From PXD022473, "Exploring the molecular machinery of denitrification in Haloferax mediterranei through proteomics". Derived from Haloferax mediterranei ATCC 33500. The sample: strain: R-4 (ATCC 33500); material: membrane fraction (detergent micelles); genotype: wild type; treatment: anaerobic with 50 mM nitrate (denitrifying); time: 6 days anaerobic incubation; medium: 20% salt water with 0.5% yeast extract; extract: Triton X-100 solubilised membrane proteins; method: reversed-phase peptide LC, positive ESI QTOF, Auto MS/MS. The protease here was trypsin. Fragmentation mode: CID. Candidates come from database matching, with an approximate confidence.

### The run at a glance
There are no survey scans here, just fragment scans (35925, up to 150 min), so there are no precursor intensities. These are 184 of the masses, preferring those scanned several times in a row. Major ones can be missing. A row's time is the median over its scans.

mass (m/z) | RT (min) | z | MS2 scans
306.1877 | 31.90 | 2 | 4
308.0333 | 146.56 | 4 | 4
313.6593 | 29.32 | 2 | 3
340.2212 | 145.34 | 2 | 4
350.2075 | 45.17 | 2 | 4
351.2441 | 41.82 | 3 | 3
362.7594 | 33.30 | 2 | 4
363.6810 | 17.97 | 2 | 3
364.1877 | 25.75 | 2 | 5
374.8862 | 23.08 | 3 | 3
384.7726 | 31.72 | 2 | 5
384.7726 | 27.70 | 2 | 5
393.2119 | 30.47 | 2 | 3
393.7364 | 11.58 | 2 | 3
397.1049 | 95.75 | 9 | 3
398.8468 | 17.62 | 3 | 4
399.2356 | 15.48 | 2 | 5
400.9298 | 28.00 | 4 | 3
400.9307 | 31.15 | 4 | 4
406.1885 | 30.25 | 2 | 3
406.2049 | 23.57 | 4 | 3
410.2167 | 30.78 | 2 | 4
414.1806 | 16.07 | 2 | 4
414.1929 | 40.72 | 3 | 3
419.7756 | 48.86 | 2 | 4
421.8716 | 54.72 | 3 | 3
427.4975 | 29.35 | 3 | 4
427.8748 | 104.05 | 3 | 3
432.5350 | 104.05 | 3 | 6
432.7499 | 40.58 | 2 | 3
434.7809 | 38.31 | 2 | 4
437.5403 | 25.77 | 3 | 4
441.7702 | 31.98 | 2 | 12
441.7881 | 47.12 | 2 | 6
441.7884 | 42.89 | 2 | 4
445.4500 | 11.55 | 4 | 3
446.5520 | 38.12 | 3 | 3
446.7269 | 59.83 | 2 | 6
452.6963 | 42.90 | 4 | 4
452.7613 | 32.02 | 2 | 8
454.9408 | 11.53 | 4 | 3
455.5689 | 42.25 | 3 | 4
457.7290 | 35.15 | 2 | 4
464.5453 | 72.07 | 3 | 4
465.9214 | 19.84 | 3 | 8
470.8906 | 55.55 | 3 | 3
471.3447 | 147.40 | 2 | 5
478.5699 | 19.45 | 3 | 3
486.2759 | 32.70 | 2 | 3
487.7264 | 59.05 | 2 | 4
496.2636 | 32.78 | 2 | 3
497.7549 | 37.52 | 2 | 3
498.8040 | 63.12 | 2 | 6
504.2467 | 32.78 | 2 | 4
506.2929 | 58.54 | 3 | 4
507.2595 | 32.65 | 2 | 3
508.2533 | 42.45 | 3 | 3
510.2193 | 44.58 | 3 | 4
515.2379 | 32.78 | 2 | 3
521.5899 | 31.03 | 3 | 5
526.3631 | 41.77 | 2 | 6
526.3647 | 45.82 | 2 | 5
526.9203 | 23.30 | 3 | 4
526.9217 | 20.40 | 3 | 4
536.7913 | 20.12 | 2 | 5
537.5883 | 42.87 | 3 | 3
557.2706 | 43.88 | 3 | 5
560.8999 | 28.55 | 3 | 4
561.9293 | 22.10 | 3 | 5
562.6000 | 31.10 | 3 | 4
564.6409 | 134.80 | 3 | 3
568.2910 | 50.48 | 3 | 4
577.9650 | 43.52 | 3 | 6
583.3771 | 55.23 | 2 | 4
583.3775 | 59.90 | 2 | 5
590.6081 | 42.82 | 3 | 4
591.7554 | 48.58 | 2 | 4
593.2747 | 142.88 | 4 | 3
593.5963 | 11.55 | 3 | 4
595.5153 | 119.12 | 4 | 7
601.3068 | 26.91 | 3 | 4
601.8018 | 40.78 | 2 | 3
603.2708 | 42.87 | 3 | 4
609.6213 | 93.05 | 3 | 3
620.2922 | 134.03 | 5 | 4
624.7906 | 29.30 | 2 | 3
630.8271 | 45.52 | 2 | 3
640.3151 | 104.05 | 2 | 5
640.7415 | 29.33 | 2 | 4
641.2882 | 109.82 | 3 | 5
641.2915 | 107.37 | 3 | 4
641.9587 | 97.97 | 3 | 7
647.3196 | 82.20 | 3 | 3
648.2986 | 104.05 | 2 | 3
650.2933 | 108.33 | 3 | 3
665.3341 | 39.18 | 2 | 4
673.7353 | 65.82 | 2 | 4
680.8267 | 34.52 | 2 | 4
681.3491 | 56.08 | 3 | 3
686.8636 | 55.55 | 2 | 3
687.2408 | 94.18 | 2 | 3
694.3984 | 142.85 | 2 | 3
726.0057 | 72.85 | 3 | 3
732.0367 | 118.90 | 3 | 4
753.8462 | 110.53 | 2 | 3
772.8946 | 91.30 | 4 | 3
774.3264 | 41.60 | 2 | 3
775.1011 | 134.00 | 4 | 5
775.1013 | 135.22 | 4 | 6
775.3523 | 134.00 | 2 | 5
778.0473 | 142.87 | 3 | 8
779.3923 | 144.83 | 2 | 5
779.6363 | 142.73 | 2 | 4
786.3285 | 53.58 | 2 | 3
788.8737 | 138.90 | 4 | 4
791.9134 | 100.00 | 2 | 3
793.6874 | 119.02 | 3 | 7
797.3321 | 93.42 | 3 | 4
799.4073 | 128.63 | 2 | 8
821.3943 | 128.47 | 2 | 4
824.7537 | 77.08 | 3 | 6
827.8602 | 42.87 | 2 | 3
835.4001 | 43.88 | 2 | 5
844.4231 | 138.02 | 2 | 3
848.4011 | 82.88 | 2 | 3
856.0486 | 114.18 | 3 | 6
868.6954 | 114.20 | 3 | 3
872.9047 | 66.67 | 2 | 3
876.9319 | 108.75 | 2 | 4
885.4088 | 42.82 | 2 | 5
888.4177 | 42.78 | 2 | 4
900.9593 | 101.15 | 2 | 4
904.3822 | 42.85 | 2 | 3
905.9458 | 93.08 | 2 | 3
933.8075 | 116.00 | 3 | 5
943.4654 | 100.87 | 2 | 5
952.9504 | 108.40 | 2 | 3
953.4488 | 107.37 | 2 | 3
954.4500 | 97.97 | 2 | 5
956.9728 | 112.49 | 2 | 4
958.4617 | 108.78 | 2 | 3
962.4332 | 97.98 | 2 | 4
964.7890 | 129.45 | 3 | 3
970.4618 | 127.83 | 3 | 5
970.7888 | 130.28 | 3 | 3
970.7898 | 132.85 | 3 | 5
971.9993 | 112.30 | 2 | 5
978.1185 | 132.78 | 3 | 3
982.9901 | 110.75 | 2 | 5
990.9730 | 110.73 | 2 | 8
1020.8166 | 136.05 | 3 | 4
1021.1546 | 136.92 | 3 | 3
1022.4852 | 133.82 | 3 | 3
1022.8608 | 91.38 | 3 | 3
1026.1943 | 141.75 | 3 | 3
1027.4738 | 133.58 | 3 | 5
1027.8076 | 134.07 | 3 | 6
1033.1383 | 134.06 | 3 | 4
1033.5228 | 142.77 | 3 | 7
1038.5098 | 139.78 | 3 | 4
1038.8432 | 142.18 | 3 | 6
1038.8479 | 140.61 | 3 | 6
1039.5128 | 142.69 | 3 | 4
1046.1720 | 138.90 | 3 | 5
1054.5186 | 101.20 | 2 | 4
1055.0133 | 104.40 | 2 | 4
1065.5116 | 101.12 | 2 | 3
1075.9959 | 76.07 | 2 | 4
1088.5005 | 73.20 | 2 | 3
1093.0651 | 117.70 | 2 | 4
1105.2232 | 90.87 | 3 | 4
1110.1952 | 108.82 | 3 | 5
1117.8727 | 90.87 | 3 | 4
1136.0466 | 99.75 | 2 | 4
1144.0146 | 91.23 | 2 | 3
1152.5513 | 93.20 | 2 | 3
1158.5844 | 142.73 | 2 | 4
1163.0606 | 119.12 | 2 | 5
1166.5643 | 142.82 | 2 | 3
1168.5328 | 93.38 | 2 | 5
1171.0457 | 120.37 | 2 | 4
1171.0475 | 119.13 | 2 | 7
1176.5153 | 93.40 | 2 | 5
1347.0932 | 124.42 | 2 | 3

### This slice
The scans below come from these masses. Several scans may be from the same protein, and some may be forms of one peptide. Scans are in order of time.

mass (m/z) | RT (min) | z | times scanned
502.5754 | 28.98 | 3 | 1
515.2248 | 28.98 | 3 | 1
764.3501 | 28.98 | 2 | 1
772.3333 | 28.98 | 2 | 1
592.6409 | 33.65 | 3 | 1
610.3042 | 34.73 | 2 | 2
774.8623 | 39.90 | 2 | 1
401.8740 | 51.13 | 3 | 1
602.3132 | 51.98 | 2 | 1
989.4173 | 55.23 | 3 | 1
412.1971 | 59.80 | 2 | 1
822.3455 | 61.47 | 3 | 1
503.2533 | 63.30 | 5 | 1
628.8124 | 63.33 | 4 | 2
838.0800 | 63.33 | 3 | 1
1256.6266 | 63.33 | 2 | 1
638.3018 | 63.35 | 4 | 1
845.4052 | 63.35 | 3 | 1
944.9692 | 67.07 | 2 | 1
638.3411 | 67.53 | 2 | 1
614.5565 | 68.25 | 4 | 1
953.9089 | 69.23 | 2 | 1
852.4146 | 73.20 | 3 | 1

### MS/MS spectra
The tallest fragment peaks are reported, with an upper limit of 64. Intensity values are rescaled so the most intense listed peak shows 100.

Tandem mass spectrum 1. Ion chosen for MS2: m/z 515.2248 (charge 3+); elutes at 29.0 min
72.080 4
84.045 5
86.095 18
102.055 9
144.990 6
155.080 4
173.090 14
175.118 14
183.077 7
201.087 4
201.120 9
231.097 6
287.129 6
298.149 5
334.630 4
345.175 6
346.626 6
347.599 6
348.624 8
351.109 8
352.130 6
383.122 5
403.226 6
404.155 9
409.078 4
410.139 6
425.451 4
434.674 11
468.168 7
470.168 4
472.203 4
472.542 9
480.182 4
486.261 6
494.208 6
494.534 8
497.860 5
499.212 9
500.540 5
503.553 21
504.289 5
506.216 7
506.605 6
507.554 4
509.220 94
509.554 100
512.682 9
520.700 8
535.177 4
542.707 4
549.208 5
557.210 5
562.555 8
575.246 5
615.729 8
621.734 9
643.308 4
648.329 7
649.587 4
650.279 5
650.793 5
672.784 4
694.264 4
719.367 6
What each peak is: 175.118 -> y1 +R; 403.226 -> y3 +VE; 648.329 -> y6 +GST; 719.367 -> y7 +A; 494.208 -> y9(2+) +TE[+37.9469]; 201.087 -> b2 +EA; 287.129 -> y2-NH3; 486.261 -> y4-H2O; 434.674 -> y8-H2O(2+); 542.707 -> y10-H2O(2+); 183.077 -> b2-H2O; 102.055 -> a1; 173.090 -> a2; 509.220 -> p-H2O(3+); 509.554 -> p-NH3(3+); 345.175 -> internal GSTV; 72.080 -> immonium V; 84.045 -> immonium E-H2O; 86.095 -> immonium L/I
Suggested sequence: EALQDTEAGSTVER with a calcium ion in place of two protons (+37.947 Da) (unlocalised)
ID confidence: 0.40

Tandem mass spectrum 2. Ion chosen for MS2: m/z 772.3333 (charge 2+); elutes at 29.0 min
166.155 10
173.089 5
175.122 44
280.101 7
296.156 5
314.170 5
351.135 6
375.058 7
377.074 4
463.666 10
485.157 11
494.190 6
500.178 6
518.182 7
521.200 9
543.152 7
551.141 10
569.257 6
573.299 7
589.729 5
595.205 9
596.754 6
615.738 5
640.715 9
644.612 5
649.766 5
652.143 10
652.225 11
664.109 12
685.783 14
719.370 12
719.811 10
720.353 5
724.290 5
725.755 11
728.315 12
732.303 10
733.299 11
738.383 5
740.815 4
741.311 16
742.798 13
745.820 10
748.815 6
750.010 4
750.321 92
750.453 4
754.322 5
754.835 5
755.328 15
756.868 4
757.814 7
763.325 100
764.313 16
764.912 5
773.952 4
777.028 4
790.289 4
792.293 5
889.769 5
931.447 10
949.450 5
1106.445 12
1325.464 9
What each peak is: none
Suggested sequence: no peptide assigned

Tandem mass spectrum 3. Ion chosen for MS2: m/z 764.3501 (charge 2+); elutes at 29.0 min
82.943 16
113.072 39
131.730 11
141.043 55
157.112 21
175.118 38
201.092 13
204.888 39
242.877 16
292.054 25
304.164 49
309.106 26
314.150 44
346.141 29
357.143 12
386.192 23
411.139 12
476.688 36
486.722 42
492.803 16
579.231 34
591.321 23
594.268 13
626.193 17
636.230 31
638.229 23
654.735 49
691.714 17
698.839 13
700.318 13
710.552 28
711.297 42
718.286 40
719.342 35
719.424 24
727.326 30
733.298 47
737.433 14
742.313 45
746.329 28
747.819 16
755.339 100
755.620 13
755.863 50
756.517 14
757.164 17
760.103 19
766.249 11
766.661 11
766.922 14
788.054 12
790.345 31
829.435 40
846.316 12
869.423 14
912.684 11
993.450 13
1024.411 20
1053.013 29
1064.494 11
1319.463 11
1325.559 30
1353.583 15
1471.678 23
What each peak is: 175.118 -> y1 +R; 304.164 -> y2 +E; 591.321 -> y5 +STV; 1064.494 -> y10; 579.231 -> b5; 1024.411 -> b10; 1353.583 -> b13 +TVE; 755.339 -> p-H2O(2+)
Suggested sequence: EALQDTEAGSTVER with a sodium ion in place of a proton (+21.982 Da); the site is not settled
ID confidence: 0.25

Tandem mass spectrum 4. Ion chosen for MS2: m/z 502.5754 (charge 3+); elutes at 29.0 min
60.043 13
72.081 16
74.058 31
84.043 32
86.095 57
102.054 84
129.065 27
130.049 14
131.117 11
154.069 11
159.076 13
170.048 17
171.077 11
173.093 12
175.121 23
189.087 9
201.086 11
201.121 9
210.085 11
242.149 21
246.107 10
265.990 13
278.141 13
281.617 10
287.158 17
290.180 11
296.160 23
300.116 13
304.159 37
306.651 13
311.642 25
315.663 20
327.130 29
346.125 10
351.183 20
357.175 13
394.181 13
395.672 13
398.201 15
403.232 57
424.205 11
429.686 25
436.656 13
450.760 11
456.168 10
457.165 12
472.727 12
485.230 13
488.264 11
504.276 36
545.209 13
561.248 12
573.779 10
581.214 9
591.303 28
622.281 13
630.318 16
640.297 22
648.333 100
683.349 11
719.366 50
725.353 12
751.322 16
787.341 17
What each peak is: 175.121 -> y1 +R; 304.159 -> y2 +E; 403.232 -> y3 +V; 504.276 -> y4 +T; 591.303 -> y5 +S; 296.160 -> y5(2+); 648.333 -> y6 +G; 719.366 -> y7 +A; 201.086 -> b2 +EA; 787.341 -> b7; 287.158 -> y5-H2O(2+); 630.318 -> y6-H2O; 315.663 -> y6-H2O(2+); 351.183 -> y7-H2O(2+); 640.297 -> b6-H2O; 102.054 -> a1; 173.093 -> a2; 129.065 -> internal AG; 171.077 -> internal ST-H2O; 189.087 -> internal ST; 201.121 -> internal TV; 242.149 -> internal LQ; 246.107 -> internal GST; 346.125 -> internal DTE; 357.175 -> internal LQD; 60.043 -> immonium S; 72.081 -> immonium V; 84.043 -> immonium E-H2O; 86.095 -> immonium L/I
Suggested sequence: EALQDTEAGSTVER
ID confidence: 0.99

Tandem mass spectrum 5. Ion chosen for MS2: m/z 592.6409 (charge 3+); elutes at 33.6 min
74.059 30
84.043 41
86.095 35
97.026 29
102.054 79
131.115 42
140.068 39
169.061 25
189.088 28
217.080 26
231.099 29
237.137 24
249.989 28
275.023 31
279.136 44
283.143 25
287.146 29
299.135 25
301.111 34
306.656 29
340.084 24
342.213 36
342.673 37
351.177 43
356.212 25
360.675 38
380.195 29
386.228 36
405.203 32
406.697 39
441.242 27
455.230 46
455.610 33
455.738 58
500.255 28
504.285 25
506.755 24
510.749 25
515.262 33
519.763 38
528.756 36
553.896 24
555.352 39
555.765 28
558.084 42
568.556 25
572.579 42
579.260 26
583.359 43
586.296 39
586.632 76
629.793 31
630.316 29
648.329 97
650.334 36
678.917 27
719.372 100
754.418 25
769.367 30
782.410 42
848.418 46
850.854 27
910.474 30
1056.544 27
What each peak is: 504.285 -> y4; 648.329 -> y6 +GS; 719.372 -> y7 +A; 848.418 -> y8 +E; 583.359 -> b5; 356.212 -> b6(2+) +Q; 1056.544 -> b9 +DTE; 630.316 -> y6-H2O; 351.177 -> y7-H2O(2+); 910.474 -> b8-NH3; 455.738 -> b8-NH3(2+); 519.763 -> b9-H2O(2+); 555.765 -> b10-NH3(2+); 586.296 -> p-H2O(3+); 586.632 -> p-NH3(3+); 74.059 -> immonium T; 86.095 -> immonium L/I; 102.054 -> immonium E
Suggested sequence: LREALQDTEAGSTVER with an M+1 precursor
ID confidence: 0.80

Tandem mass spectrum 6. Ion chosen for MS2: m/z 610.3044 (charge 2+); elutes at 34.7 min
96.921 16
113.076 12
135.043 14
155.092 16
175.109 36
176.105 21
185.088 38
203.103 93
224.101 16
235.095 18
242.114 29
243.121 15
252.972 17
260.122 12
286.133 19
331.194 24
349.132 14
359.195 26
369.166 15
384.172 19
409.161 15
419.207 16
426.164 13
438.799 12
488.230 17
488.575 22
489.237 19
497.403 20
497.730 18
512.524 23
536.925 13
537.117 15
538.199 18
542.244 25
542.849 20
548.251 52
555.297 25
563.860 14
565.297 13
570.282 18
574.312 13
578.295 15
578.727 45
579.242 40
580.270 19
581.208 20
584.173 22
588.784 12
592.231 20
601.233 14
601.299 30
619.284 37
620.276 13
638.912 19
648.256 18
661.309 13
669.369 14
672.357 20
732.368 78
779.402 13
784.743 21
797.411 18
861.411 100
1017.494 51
What each peak is: 419.207 -> y3 +M[+15.9949]PR; 548.251 -> y4 +E; 619.284 -> y5 +A; 732.368 -> y6 +L; 861.411 -> y7 +E; 1017.494 -> y9 +GV; 203.103 -> b2 +TT; 260.122 -> b3 +G; 359.195 -> b4 +V; 488.230 -> b5 +E; 672.357 -> b7 +LA; 797.411 -> y7-CH4SO; 242.114 -> b3-H2O; 175.109 -> a2; 601.299 -> p-H2O(2+)
Suggested sequence: TTGVELAEM[+15.9949]PR
ID confidence: 0.99

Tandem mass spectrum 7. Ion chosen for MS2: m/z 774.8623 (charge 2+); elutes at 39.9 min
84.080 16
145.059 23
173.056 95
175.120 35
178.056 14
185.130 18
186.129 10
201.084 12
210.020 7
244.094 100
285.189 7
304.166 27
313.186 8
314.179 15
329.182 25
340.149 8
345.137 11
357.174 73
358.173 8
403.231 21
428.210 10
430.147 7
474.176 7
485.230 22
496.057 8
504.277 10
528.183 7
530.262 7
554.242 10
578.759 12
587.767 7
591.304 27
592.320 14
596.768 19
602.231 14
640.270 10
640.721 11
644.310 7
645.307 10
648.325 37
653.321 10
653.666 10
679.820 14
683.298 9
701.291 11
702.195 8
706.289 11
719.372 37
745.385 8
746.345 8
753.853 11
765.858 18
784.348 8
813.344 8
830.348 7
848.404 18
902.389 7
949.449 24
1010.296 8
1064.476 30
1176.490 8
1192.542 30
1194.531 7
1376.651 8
Against scan 4, this peptide measures about 43.01 Da heavier. The peaks in common include scan 4's y1, y2, y3, y4, y5, y6 and y7. Shifted by that mass: that scan's b2 to 244.094, b7 to 830.348.
What each peak is: 175.120 -> y1 +R; 304.166 -> y2 +E; 403.231 -> y3 +V; 504.277 -> y4 +T; 591.304 -> y5 +S; 648.325 -> y6 +G; 719.372 -> y7 +A; 848.404 -> y8 +E; 949.449 -> y9 +T; 1064.476 -> y10 +D; 1192.542 -> y11 +Q; 596.768 -> y11(2+); 653.321 -> y12(2+) +L; 1376.651 -> y13 +A; 173.056 -> b1 +[+43.0058]-E; 244.094 -> b2 +A; 357.174 -> b3 +L; 485.230 -> b4 +Q; 830.348 -> b7 +DTE; 587.767 -> y11-H2O(2+); 644.310 -> y12-H2O(2+); 679.820 -> y13-H2O(2+); 683.298 -> b6-H2O; 145.059 -> a1; 329.182 -> a3; 765.858 -> p-H2O(2+); 201.084 -> internal EA; 313.186 -> internal ALQ; 345.137 -> internal QDT; 428.210 -> internal ALQD
Suggested sequence: [+43.0058]-EALQDTEAGSTVER
ID confidence: 0.90

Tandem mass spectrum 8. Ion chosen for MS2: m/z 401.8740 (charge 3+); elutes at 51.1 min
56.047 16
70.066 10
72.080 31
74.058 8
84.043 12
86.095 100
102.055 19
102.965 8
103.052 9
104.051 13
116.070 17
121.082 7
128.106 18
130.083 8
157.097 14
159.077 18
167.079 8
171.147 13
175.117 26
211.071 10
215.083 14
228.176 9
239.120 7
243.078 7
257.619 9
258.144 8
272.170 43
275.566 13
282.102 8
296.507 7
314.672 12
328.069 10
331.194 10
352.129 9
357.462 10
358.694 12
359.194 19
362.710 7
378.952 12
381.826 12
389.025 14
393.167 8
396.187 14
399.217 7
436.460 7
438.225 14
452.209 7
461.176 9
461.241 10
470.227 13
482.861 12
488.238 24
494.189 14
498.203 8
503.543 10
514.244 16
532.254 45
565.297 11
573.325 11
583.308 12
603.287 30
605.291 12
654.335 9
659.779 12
Against scan 6, the neutral mass is about 15.99 Da lighter. Recurring here: scan 6's b4 and b5. Shifted by that mass: scan 6's y4 to 532.254, y5 to 603.287.
What each peak is: 175.117 -> y1 +R; 272.170 -> y2 +P; 532.254 -> y4 +EM; 603.287 -> y5 +A; 358.694 -> y6(2+) +L; 359.194 -> b4; 488.238 -> b5 +E; 514.244 -> y4-H2O; 470.227 -> b5-H2O; 583.308 -> b6-H2O; 654.335 -> b7-H2O; 331.194 -> a4; 157.097 -> internal GV; 159.077 -> internal TG; 258.144 -> internal TGV; 70.066 -> immonium P; 72.080 -> immonium V; 84.043 -> immonium E-H2O; 86.095 -> immonium L/I; 102.055 -> immonium E; 104.051 -> immonium M
Suggested sequence: TTGVELAEMPR
ID confidence: 0.99

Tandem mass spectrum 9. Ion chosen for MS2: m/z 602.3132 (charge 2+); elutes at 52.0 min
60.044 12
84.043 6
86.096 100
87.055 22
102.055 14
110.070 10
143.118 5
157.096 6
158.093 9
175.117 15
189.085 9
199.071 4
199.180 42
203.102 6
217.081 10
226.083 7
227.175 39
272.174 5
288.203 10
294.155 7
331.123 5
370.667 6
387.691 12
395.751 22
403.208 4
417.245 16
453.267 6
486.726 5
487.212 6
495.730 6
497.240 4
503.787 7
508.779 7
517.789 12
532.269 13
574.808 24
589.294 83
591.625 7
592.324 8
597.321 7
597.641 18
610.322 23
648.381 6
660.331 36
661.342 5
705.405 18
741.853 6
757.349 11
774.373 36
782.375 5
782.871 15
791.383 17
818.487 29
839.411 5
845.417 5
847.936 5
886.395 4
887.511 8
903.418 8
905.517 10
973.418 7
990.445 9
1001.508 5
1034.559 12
Compared with scan 6, the neutral mass is about 15.98 Da lighter. The peaks in common include that scan's b2. Shifted by that mass: scan 6's y7 to 845.417, y9 to 1001.508.
What each peak is: 175.117 -> y1 +R; 272.174 -> y2 +P; 403.208 -> y3 +M; 845.417 -> y7; 1001.508 -> y9 +GV; 203.102 -> b2 +TT; 158.093 -> y1-NH3; 84.043 -> immonium E-H2O; 86.096 -> immonium L/I; 102.055 -> immonium E
Suggested sequence: TTGVELAEMPR
ID confidence: 0.90

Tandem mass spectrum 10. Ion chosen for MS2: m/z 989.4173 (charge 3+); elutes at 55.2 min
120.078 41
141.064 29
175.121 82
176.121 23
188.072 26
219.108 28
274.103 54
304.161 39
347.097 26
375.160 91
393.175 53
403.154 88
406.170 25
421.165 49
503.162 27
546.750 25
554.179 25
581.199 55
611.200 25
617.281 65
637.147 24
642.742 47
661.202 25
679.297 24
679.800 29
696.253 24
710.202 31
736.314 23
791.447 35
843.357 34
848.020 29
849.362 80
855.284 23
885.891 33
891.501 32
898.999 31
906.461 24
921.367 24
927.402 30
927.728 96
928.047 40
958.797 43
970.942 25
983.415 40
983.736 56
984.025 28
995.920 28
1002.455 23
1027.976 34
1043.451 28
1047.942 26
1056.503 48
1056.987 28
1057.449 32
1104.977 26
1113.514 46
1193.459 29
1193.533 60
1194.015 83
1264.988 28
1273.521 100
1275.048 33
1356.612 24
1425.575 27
What each peak is: 175.121 -> y1 +R; 304.161 -> y2 +E; 617.281 -> y5 +PSE; 1356.612 -> y11; 736.314 -> y12(2+) +D; 885.891 -> y14(2+) +WL; 970.942 -> y16(2+) +GL; 1027.976 -> y18(2+) +GG; 1056.503 -> y19(2+) +G; 1113.514 -> y21(2+) +GG; 1193.533 -> y22(2+) +C[+57.0215]; 1273.521 -> y23(2+) +C[+57.0215]; 274.103 -> b3 +ADS; 421.165 -> b4 +F; 581.199 -> b5 +C[+57.0215]; 855.284 -> b8 +C[+57.0215]GG; 1104.977 -> y21-NH3(2+); 403.154 -> b4-H2O; 393.175 -> a4; 983.415 -> p-H2O(3+); 983.736 -> p-NH3(3+)
Suggested sequence: ADSFC[+57.0215]C[+57.0215]GGGGGGLWLDHEEESKPSEER
ID confidence: 0.99

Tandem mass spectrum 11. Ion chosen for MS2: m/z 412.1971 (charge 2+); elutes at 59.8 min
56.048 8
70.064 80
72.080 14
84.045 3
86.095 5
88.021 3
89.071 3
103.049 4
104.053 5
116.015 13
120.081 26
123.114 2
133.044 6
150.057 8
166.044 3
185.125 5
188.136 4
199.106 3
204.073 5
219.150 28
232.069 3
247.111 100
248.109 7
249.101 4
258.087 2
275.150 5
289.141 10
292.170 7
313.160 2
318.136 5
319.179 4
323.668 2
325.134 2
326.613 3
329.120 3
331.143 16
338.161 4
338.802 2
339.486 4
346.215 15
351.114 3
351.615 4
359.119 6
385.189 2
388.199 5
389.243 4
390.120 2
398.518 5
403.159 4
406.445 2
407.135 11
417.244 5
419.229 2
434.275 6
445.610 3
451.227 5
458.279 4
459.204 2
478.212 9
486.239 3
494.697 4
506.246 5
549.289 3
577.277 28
What each peak is: 150.057 -> y1 +M; 247.111 -> y2 +P; 407.135 -> y3 +C[+57.0215]; 346.215 -> b3 +FVV; 417.244 -> b4 +A; 577.277 -> b5 +C[+57.0215]; 219.150 -> a2; 258.087 -> internal C[+57.0215]P; 331.143 -> internal VAC[+57.0215]; 70.064 -> immonium P; 72.080 -> immonium V; 104.053 -> immonium M; 120.081 -> immonium F
Suggested sequence: FVVAC[+57.0215]PM
ID confidence: 0.75

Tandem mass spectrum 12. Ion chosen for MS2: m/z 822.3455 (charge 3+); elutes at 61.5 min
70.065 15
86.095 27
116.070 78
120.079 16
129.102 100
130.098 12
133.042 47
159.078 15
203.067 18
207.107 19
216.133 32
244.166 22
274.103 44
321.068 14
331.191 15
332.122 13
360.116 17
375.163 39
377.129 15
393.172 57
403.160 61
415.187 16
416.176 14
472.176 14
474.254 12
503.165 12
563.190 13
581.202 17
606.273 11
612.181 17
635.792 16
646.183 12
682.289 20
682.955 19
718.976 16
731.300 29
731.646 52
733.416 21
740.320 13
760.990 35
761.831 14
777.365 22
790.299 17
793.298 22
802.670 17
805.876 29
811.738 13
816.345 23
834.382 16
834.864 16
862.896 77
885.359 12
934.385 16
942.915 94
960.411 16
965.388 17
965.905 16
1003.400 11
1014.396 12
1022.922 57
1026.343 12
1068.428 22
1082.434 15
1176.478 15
Relative to scan 10, this peptide measures about 501.22 Da lighter. Shared peaks include that scan's b3 and b5. Shifted by that mass, divided by the ion's charge: that scan's y5 to 116.070 (y1 here), y18(2+) to 777.365 (y14(2+) here), y21(2+) to 862.896 (y17(2+) here), y22(2+) to 942.915 (y18(2+) here), y23(2+) to 1022.922 (y19(2+) here).
What each peak is: 116.070 -> y1 +P; 244.166 -> y2 +K; 777.365 -> y14(2+); 805.876 -> y15(2+) +G; 834.382 -> y16(2+) +G; 862.896 -> y17(2+) +G; 942.915 -> y18(2+) +C[+57.0215]; 1022.922 -> y19(2+) +C[+57.0215]; 274.103 -> b3 +ADS; 581.202 -> b5 +FC[+57.0215]; 1026.343 -> b11; 1003.400 -> b19(2+); 403.160 -> b4-H2O; 563.190 -> b5-H2O; 159.078 -> a2; 816.345 -> p-H2O(3+); 203.067 -> internal DS; 216.133 -> internal SK; 321.068 -> internal C[+57.0215]C[+57.0215]; 70.065 -> immonium P; 86.095 -> immonium L/I; 120.079 -> immonium F; 133.042 -> immonium C(cam)
Suggested sequence: ADSFC[+57.0215]C[+57.0215]GGGGGGLWLDHEEESKP
ID confidence: 0.99

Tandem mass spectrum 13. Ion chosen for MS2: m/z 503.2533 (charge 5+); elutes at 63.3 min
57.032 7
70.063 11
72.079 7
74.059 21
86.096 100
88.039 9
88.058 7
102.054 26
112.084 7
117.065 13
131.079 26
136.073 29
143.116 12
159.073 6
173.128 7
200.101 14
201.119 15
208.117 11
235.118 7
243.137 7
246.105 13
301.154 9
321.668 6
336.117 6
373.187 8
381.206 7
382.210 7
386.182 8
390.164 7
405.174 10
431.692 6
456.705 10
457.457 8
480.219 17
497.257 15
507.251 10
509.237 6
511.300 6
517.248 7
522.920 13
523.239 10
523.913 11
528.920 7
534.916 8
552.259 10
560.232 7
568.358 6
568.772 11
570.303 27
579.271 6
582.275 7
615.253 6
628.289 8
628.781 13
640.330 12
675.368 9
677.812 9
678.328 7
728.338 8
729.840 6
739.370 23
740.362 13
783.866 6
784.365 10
What each peak is: 739.370 -> y6; 628.289 -> y10(2+); 677.812 -> y11(2+) +V; 728.338 -> y12(2+) +T; 552.259 -> y14(3+) +AQ; 783.866 -> y13-NH3(2+); 640.330 -> b7-H2O; 143.116 -> a2; 246.105 -> internal SGT; 70.063 -> immonium P; 72.079 -> immonium V; 74.059 -> immonium T; 86.096 -> immonium L/I; 88.039 -> immonium D; 102.054 -> immonium E; 112.084 -> immonium R-NH3; 136.073 -> immonium Y; 784.365 -> y13-NH3(2+) 13C
Suggested sequence: LGLSGTELSAQTVTYHDPC[+57.0215]HLGR
ID confidence: 0.60

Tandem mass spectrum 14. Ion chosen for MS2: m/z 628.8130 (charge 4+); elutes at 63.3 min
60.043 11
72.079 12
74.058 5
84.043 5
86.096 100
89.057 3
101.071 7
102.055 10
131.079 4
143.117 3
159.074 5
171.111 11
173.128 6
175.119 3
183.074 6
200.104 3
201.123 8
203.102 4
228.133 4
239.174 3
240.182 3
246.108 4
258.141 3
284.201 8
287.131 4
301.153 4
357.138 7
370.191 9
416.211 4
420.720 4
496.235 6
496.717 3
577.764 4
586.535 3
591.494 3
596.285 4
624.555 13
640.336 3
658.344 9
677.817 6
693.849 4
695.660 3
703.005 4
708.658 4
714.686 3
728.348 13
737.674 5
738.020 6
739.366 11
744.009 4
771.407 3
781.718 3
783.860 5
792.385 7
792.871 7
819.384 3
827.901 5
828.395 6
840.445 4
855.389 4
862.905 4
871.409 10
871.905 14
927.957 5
What each peak is: 175.119 -> y1 +R; 739.366 -> y6; 370.191 -> y6(2+); 496.235 -> y8(2+) +HD; 577.764 -> y9(2+) +Y; 677.817 -> y11(2+) +VT; 728.348 -> y12(2+) +T; 792.385 -> y13(2+) +Q; 827.901 -> y14(2+) +A; 871.409 -> y15(2+) +S; 927.957 -> y16(2+) +L; 695.660 -> y18(3+) +TE; 714.686 -> y19(3+) +G; 171.111 -> b2 +LG; 284.201 -> b3 +L; 658.344 -> b7; 783.860 -> y13-NH3(2+); 819.384 -> y14-NH3(2+); 862.905 -> y15-NH3(2+); 640.336 -> b7-H2O; 840.445 -> b9-H2O; 143.117 -> a2; 624.555 -> p-NH3(4+); 173.128 -> internal LS-CO; 200.104 -> internal AQ; 201.123 -> internal LS; 246.108 -> internal SGT; 301.153 -> internal AQT; 72.079 -> immonium V; 86.096 -> immonium L/I; 101.071 -> immonium Q; 102.055 -> immonium E; 828.395 -> y14(2+) 13C; 871.905 -> y15(2+) 13C
Suggested sequence: LGLSGTELSAQTVTYHDPC[+57.0215]HLGR
ID confidence: 0.99

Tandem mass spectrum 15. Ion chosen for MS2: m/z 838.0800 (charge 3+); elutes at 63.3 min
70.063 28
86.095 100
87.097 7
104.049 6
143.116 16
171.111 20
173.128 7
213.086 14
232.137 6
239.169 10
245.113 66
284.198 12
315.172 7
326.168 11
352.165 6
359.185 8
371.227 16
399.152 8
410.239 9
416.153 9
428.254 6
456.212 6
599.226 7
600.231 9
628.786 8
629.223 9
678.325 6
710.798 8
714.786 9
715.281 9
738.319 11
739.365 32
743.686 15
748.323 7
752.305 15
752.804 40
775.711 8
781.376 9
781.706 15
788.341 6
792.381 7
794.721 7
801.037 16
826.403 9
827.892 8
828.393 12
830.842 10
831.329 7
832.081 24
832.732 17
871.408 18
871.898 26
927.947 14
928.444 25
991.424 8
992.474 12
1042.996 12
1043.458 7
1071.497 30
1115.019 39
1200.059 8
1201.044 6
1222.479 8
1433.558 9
Same neutral mass as scan 14, at another charge and at about the same time. Recurring here: that scan's b2, b3, y6, y13(2+), y14(2+), y15(2+) and y16(2+).
What each peak is: 232.137 -> y2 +GR; 739.365 -> y6; 792.381 -> y13(2+); 827.892 -> y14(2+) +A; 871.408 -> y15(2+) +S; 927.947 -> y16(2+) +L; 992.474 -> y17(2+) +E; 1042.996 -> y18(2+) +T; 1071.497 -> y19(2+) +G; 1115.019 -> y20(2+) +S; 743.686 -> y20(3+); 781.376 -> y21(3+) +L; 1200.059 -> y22(2+) +G; 171.111 -> b2 +LG; 284.198 -> b3 +L; 371.227 -> b4 +S; 428.254 -> b5 +G; 410.239 -> b5-H2O; 143.116 -> a2; 832.081 -> p-H2O(3+); 213.086 -> internal DP; 416.153 -> internal YHD; 70.063 -> immonium P; 86.095 -> immonium L/I; 87.097 -> immonium L/I 13C; 781.706 -> y21(3+) 13C; 828.393 -> y14(2+) 13C; 928.444 -> y16(2+) 13C
Suggested sequence: LGLSGTELSAQTVTYHDPC[+57.0215]HLGR
ID confidence: 0.99

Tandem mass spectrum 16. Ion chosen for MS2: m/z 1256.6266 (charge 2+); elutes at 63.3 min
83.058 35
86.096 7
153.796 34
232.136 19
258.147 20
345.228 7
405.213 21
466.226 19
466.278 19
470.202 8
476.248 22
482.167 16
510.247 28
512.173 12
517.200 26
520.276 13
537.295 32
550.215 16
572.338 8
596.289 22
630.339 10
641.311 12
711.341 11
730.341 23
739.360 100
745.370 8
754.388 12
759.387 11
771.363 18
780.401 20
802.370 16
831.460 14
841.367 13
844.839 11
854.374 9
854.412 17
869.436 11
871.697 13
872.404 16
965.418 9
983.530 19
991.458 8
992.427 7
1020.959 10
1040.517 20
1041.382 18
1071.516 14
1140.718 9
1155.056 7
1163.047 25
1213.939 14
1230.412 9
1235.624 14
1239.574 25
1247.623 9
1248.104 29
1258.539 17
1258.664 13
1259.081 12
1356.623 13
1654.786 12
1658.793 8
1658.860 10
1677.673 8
What each peak is: 345.228 -> y3 +LGR; 739.360 -> y6 +PC[+57.0215]H; 854.412 -> y7 +D; 991.458 -> y8 +H; 1654.786 -> y14; 1071.516 -> y19(2+); 1658.860 -> b16; 1163.047 -> y21-NH3(2+); 1040.517 -> b11-NH3; 1247.623 -> p-H2O(2+); 1248.104 -> p-NH3(2+); 258.147 -> internal GLS; 86.096 -> immonium L/I
Suggested sequence: LGLSGTELSAQTVTYHDPC[+57.0215]HLGR
ID confidence: 0.90

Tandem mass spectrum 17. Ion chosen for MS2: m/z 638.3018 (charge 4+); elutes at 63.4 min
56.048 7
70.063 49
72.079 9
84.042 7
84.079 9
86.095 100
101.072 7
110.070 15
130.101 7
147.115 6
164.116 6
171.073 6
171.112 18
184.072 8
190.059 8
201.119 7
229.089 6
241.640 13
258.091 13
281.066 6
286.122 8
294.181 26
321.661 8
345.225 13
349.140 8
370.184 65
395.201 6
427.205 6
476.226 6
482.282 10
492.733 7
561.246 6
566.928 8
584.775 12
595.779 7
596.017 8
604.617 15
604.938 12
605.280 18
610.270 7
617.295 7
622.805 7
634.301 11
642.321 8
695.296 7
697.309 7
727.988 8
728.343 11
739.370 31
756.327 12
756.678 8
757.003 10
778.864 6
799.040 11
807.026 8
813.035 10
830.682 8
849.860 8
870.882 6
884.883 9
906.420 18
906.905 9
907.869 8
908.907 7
What each peak is: 345.225 -> y3 +LGR; 482.282 -> y4 +H; 642.321 -> y5 +C[+57.0215]; 321.661 -> y5(2+); 739.370 -> y6 +P; 370.184 -> y6(2+); 728.343 -> y12(2+); 756.327 -> y20(3+); 813.035 -> y22(3+) +GL; 171.112 -> b2 +LG; 906.420 -> b17(2+); 258.091 -> internal PC[+57.0215]; 70.063 -> immonium P; 72.079 -> immonium V; 86.095 -> immonium L/I; 101.072 -> immonium Q; 110.070 -> immonium H
Suggested sequence: LGLSGTELSAQTVTYHDPC[+57.0215]HLGR, carrying a calcium ion in place of two protons (+37.947 Da) at an undetermined site
ID confidence: 0.40

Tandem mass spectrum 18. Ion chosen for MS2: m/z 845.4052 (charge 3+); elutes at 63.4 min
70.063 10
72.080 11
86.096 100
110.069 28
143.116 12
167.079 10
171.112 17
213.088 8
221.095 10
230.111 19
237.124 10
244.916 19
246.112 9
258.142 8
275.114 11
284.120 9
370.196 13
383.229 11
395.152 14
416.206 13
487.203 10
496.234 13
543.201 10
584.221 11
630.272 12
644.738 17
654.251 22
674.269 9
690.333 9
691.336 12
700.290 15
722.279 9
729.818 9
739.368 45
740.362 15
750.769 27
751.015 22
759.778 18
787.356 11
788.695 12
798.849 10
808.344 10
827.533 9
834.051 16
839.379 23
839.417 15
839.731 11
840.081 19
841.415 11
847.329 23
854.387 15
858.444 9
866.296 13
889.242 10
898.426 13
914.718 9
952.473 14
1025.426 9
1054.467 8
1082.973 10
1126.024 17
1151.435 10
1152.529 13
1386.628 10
What each peak is: 739.368 -> y6; 854.387 -> y7 +D; 496.234 -> y8(2+) +H; 1126.024 -> y20(2+); 751.015 -> y20(3+); 171.112 -> b2 +LG; 898.426 -> b17(2+); 143.116 -> a2; 839.417 -> p-H2O(3+); 839.731 -> p-NH3(3+); 395.152 -> internal PC[+57.0215]H; 70.063 -> immonium P; 72.080 -> immonium V; 86.096 -> immonium L/I; 110.069 -> immonium H
Suggested sequence: LGLSGTELSAQTVTYHDPC[+57.0215]HLGR + a sodium ion in place of a proton (+21.982 Da) (site open)
ID confidence: 0.40

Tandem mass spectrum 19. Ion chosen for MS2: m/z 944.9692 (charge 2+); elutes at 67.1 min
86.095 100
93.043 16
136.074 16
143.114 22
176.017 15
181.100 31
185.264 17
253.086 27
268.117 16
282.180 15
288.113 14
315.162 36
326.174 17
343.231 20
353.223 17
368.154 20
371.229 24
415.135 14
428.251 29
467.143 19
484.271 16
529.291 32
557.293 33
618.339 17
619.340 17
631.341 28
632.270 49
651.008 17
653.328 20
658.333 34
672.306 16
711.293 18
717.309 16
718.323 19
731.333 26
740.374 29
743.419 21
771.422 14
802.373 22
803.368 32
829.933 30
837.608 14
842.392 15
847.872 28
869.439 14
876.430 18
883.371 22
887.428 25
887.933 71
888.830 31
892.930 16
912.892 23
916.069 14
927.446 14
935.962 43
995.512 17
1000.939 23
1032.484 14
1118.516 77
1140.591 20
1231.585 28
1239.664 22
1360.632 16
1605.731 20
Relative to scan 15, this peptide measures about 623.29 Da lighter. Shared peaks include scan 15's b4 and b5. Shifted by that mass, divided by the ion's charge: that scan's y20(2+) to 803.368 (y15(2+) here).
What each peak is: 368.154 -> y3 +HDP; 632.270 -> y5 +TY; 731.333 -> y6 +V; 1118.516 -> y10; 1231.585 -> y11 +L; 1360.632 -> y12 +E; 1605.731 -> y15 +SGT; 803.368 -> y15(2+); 371.229 -> b4; 428.251 -> b5 +G; 529.291 -> b6 +T; 658.333 -> b7 +E; 771.422 -> b8 +L; 829.933 -> b16(2+); 887.428 -> b17(2+) +D; 672.306 -> y12-NH3(2+); 353.223 -> b4-H2O; 1140.591 -> b12-H2O; 1239.664 -> b13-H2O; 343.231 -> a4; 935.962 -> p-H2O(2+); 315.162 -> internal GLSG; 86.095 -> immonium L/I; 136.074 -> immonium Y
Suggested sequence: LGLSGTELSAQTVTYHDP
ID confidence: 0.99

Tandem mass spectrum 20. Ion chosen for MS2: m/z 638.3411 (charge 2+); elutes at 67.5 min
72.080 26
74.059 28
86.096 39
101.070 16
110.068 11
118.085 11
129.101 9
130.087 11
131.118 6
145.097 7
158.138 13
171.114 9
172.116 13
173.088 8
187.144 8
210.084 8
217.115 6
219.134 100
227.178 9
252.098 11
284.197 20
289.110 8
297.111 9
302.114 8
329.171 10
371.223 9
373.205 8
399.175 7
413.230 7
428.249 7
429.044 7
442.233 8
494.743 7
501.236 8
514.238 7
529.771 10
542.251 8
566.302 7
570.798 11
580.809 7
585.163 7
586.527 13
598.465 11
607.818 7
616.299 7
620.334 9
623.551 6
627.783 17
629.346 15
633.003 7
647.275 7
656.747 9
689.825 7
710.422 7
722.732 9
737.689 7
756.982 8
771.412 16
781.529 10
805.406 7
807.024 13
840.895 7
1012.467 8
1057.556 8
Compared with scan 19, this peptide measures about 613.26 Da lighter. Shared peaks include scan 19's b4, b5 and b8.
What each peak is: 118.085 -> y1 +V; 219.134 -> y2 +T; 171.114 -> b2 +LG; 284.197 -> b3 +L; 371.223 -> b4 +S; 428.249 -> b5 +G; 771.412 -> b8 +TEL; 1057.556 -> b11 +SAQ; 629.346 -> p-H2O(2+); 72.080 -> immonium V; 74.059 -> immonium T; 86.096 -> immonium L/I; 101.070 -> immonium Q
Suggested sequence: LGLSGTELSAQTV
ID confidence: 0.99

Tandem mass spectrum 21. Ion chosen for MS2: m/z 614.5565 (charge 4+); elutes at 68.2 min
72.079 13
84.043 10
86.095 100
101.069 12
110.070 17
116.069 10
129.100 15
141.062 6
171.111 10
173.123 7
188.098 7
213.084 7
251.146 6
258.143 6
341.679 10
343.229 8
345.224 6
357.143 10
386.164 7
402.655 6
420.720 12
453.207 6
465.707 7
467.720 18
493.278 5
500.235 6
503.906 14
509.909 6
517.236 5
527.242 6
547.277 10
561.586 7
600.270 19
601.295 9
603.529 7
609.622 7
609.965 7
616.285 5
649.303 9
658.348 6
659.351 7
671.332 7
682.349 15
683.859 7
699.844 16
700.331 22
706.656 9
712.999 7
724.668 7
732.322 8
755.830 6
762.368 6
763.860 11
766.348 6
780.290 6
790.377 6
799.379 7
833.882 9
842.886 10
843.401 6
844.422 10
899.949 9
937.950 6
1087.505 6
Compared with scan 15, this peptide measures about 57.02 Da lighter. Recurring here: that scan's b2. Shifted by that mass, divided by the ion's charge: that scan's y6 to 682.349, y13(2+) to 763.860, y14(2+) to 799.379, y15(2+) to 842.886, y20(3+) to 724.668.
What each peak is: 345.224 -> y3 +LGR; 682.349 -> y6 +PCH; 341.679 -> y6(2+); 467.720 -> y8(2+) +HD; 649.303 -> y11(2+) +VTY; 699.844 -> y12(2+) +T; 763.860 -> y13(2+) +Q; 799.379 -> y14(2+) +A; 842.886 -> y15(2+) +S; 724.668 -> y20(3+); 762.368 -> y21(3+) +L; 171.111 -> b2 +LG; 658.348 -> b7; 790.377 -> y14-H2O(2+); 833.882 -> y15-H2O(2+); 258.143 -> internal GLS; 72.079 -> immonium V; 84.043 -> immonium E-H2O; 86.095 -> immonium L/I; 110.070 -> immonium H
Suggested sequence: LGLSGTELSAQTVTYHDPCHLGR
ID confidence: 0.99

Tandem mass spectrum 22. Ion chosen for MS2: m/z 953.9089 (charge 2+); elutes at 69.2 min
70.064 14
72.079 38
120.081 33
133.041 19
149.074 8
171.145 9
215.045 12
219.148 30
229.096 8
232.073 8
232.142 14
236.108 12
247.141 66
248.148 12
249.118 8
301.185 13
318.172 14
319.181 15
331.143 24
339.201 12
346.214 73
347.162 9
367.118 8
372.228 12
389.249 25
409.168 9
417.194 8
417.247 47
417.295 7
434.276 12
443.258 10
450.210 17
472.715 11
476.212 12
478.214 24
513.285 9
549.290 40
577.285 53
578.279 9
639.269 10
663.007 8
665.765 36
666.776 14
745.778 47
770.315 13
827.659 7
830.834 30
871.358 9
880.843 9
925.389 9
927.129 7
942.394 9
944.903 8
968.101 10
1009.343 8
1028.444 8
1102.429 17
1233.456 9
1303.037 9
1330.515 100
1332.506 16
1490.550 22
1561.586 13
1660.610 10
What each peak is: 232.142 -> y2 +GR; 347.162 -> y3 +D; 476.212 -> y4 +E; 639.269 -> y5 +Y; 770.315 -> y6 +M; 871.358 -> y7 +T; 942.394 -> y8 +A; 1102.429 -> y9 +C[+57.0215]; 1233.456 -> y10 +M; 1330.515 -> y11 +P; 665.765 -> y11(2+); 1490.550 -> y12 +C[+57.0215]; 745.778 -> y12(2+); 1561.586 -> y13 +A; 830.834 -> y14(2+) +V; 247.141 -> b2 +FV; 346.214 -> b3 +V; 417.247 -> b4 +A; 577.285 -> b5 +C[+57.0215]; 925.389 -> y8-NH3; 219.148 -> a2; 944.903 -> p-H2O(2+); 232.073 -> internal AC[+57.0215]; 331.143 -> internal VAC[+57.0215]; 70.064 -> immonium P; 72.079 -> immonium V; 120.081 -> immonium F; 133.041 -> immonium C(cam)
Suggested sequence: FVVAC[+57.0215]PMC[+57.0215]ATMYEDGR
ID confidence: 0.99

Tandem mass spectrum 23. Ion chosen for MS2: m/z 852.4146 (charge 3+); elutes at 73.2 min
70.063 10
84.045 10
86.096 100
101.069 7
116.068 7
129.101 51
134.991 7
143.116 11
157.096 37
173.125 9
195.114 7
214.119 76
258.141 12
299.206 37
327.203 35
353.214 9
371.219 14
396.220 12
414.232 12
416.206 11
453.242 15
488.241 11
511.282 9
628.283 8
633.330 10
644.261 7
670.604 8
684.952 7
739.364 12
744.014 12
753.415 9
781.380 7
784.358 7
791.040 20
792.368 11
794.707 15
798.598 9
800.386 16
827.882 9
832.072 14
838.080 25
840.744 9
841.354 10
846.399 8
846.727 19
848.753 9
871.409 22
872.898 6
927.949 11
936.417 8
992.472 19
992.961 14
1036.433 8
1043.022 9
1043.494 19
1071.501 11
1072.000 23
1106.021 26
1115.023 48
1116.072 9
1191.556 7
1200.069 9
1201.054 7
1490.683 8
Relative to scan 14, this peptide measures about 43.00 Da heavier. Shared peaks include that scan's y6, y13(2+), y14(2+), y15(2+) and y16(2+). Moved by the same mass: scan 14's b3 to 327.203.
What each peak is: 739.364 -> y6; 628.283 -> y10(2+); 792.368 -> y13(2+) +QTV; 827.882 -> y14(2+) +A; 871.409 -> y15(2+) +S; 927.949 -> y16(2+) +L; 992.472 -> y17(2+) +E; 1071.501 -> y19(2+) +GT; 1115.023 -> y20(2+) +S; 781.380 -> y21(3+) +L; 1200.069 -> y22(2+) +G; 800.386 -> y22(3+); 157.096 -> b1 +[+43.0058]-L; 214.119 -> b2 +G; 327.203 -> b3 +L; 414.232 -> b4 +S; 1106.021 -> b20(2+); 1191.556 -> y22-NH3(2+); 396.220 -> b4-H2O; 453.242 -> b5-H2O; 129.101 -> a1; 299.206 -> a3; 846.399 -> p-H2O(3+); 846.727 -> p-NH3(3+); 258.141 -> internal GLS; 70.063 -> immonium P; 84.045 -> immonium E-H2O; 86.096 -> immonium L/I; 1072.000 -> y19(2+) 13C
Suggested sequence: [+43.0058]-LGLSGTELSAQTVTYHDPC[+57.0215]HLGR
ID confidence: 0.90

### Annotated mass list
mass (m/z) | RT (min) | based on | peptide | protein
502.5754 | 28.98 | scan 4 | EALQDTEAGSTVER | hdrD
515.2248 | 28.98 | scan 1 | EALQDTEAGSTVER, carrying a calcium ion in place of two protons (+37.947 Da) at an undetermined site (only a guess) | hdrD, if the peptide is right
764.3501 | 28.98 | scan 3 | EALQDTEAGSTVER plus a sodium ion in place of a proton (+21.982 Da), site not determined (only a guess) | hdrD, if the peptide is right
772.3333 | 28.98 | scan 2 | unlabelled | -
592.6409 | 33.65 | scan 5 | LREALQDTEAGSTVER with an M+1 precursor (uncertain) | hdrD, if the peptide is right
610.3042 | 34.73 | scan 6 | TTGVELAEM[+15.9949]PR | hdrD
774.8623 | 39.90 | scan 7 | [+43.0058]-EALQDTEAGSTVER | hdrD
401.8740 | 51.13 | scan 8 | TTGVELAEMPR | hdrD
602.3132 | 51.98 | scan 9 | TTGVELAEMPR | hdrD
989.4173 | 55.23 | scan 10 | ADSFC[+57.0215]C[+57.0215]GGGGGGLWLDHEEESKPSEER | hdrD
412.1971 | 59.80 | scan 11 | FVVAC[+57.0215]PM (uncertain) | hdrD, if the peptide is right
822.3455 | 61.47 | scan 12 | ADSFC[+57.0215]C[+57.0215]GGGGGGLWLDHEEESKP | hdrD
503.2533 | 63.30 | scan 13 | LGLSGTELSAQTVTYHDPC[+57.0215]HLGR (uncertain) | hdrD, if the peptide is right
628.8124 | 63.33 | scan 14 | LGLSGTELSAQTVTYHDPC[+57.0215]HLGR | hdrD
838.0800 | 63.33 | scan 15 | LGLSGTELSAQTVTYHDPC[+57.0215]HLGR | hdrD
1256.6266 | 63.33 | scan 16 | LGLSGTELSAQTVTYHDPC[+57.0215]HLGR | hdrD
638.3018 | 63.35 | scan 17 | LGLSGTELSAQTVTYHDPC[+57.0215]HLGR with a calcium ion in place of two protons (+37.947 Da) (unlocalised) (only a guess) | hdrD, if the peptide is right
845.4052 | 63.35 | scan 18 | LGLSGTELSAQTVTYHDPC[+57.0215]HLGR and a sodium ion in place of a proton (+21.982 Da), position not fixed by the fragments (only a guess) | hdrD, if the peptide is right
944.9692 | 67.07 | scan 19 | LGLSGTELSAQTVTYHDP | hdrD
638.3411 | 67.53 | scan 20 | LGLSGTELSAQTV | hdrD
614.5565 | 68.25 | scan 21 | LGLSGTELSAQTVTYHDPCHLGR | hdrD
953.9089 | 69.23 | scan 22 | FVVAC[+57.0215]PMC[+57.0215]ATMYEDGR | hdrD
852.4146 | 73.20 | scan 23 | [+43.0058]-LGLSGTELSAQTVTYHDPC[+57.0215]HLGR | hdrD

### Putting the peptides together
- Scans 4, 6, 7, 8, 9, 10, 12, 14, 15, 16, 19, 20, 21, 22 and 23: 8 peptides of 4Fe-4S dicluster domain-containing protein (hdrD, I3R150). These scans cover residues 558-580, 594-604, 607-633 and 636-665 of its 704 residues. Scans 1, 3, 5, 11, 13, 17 and 18 may belong here too.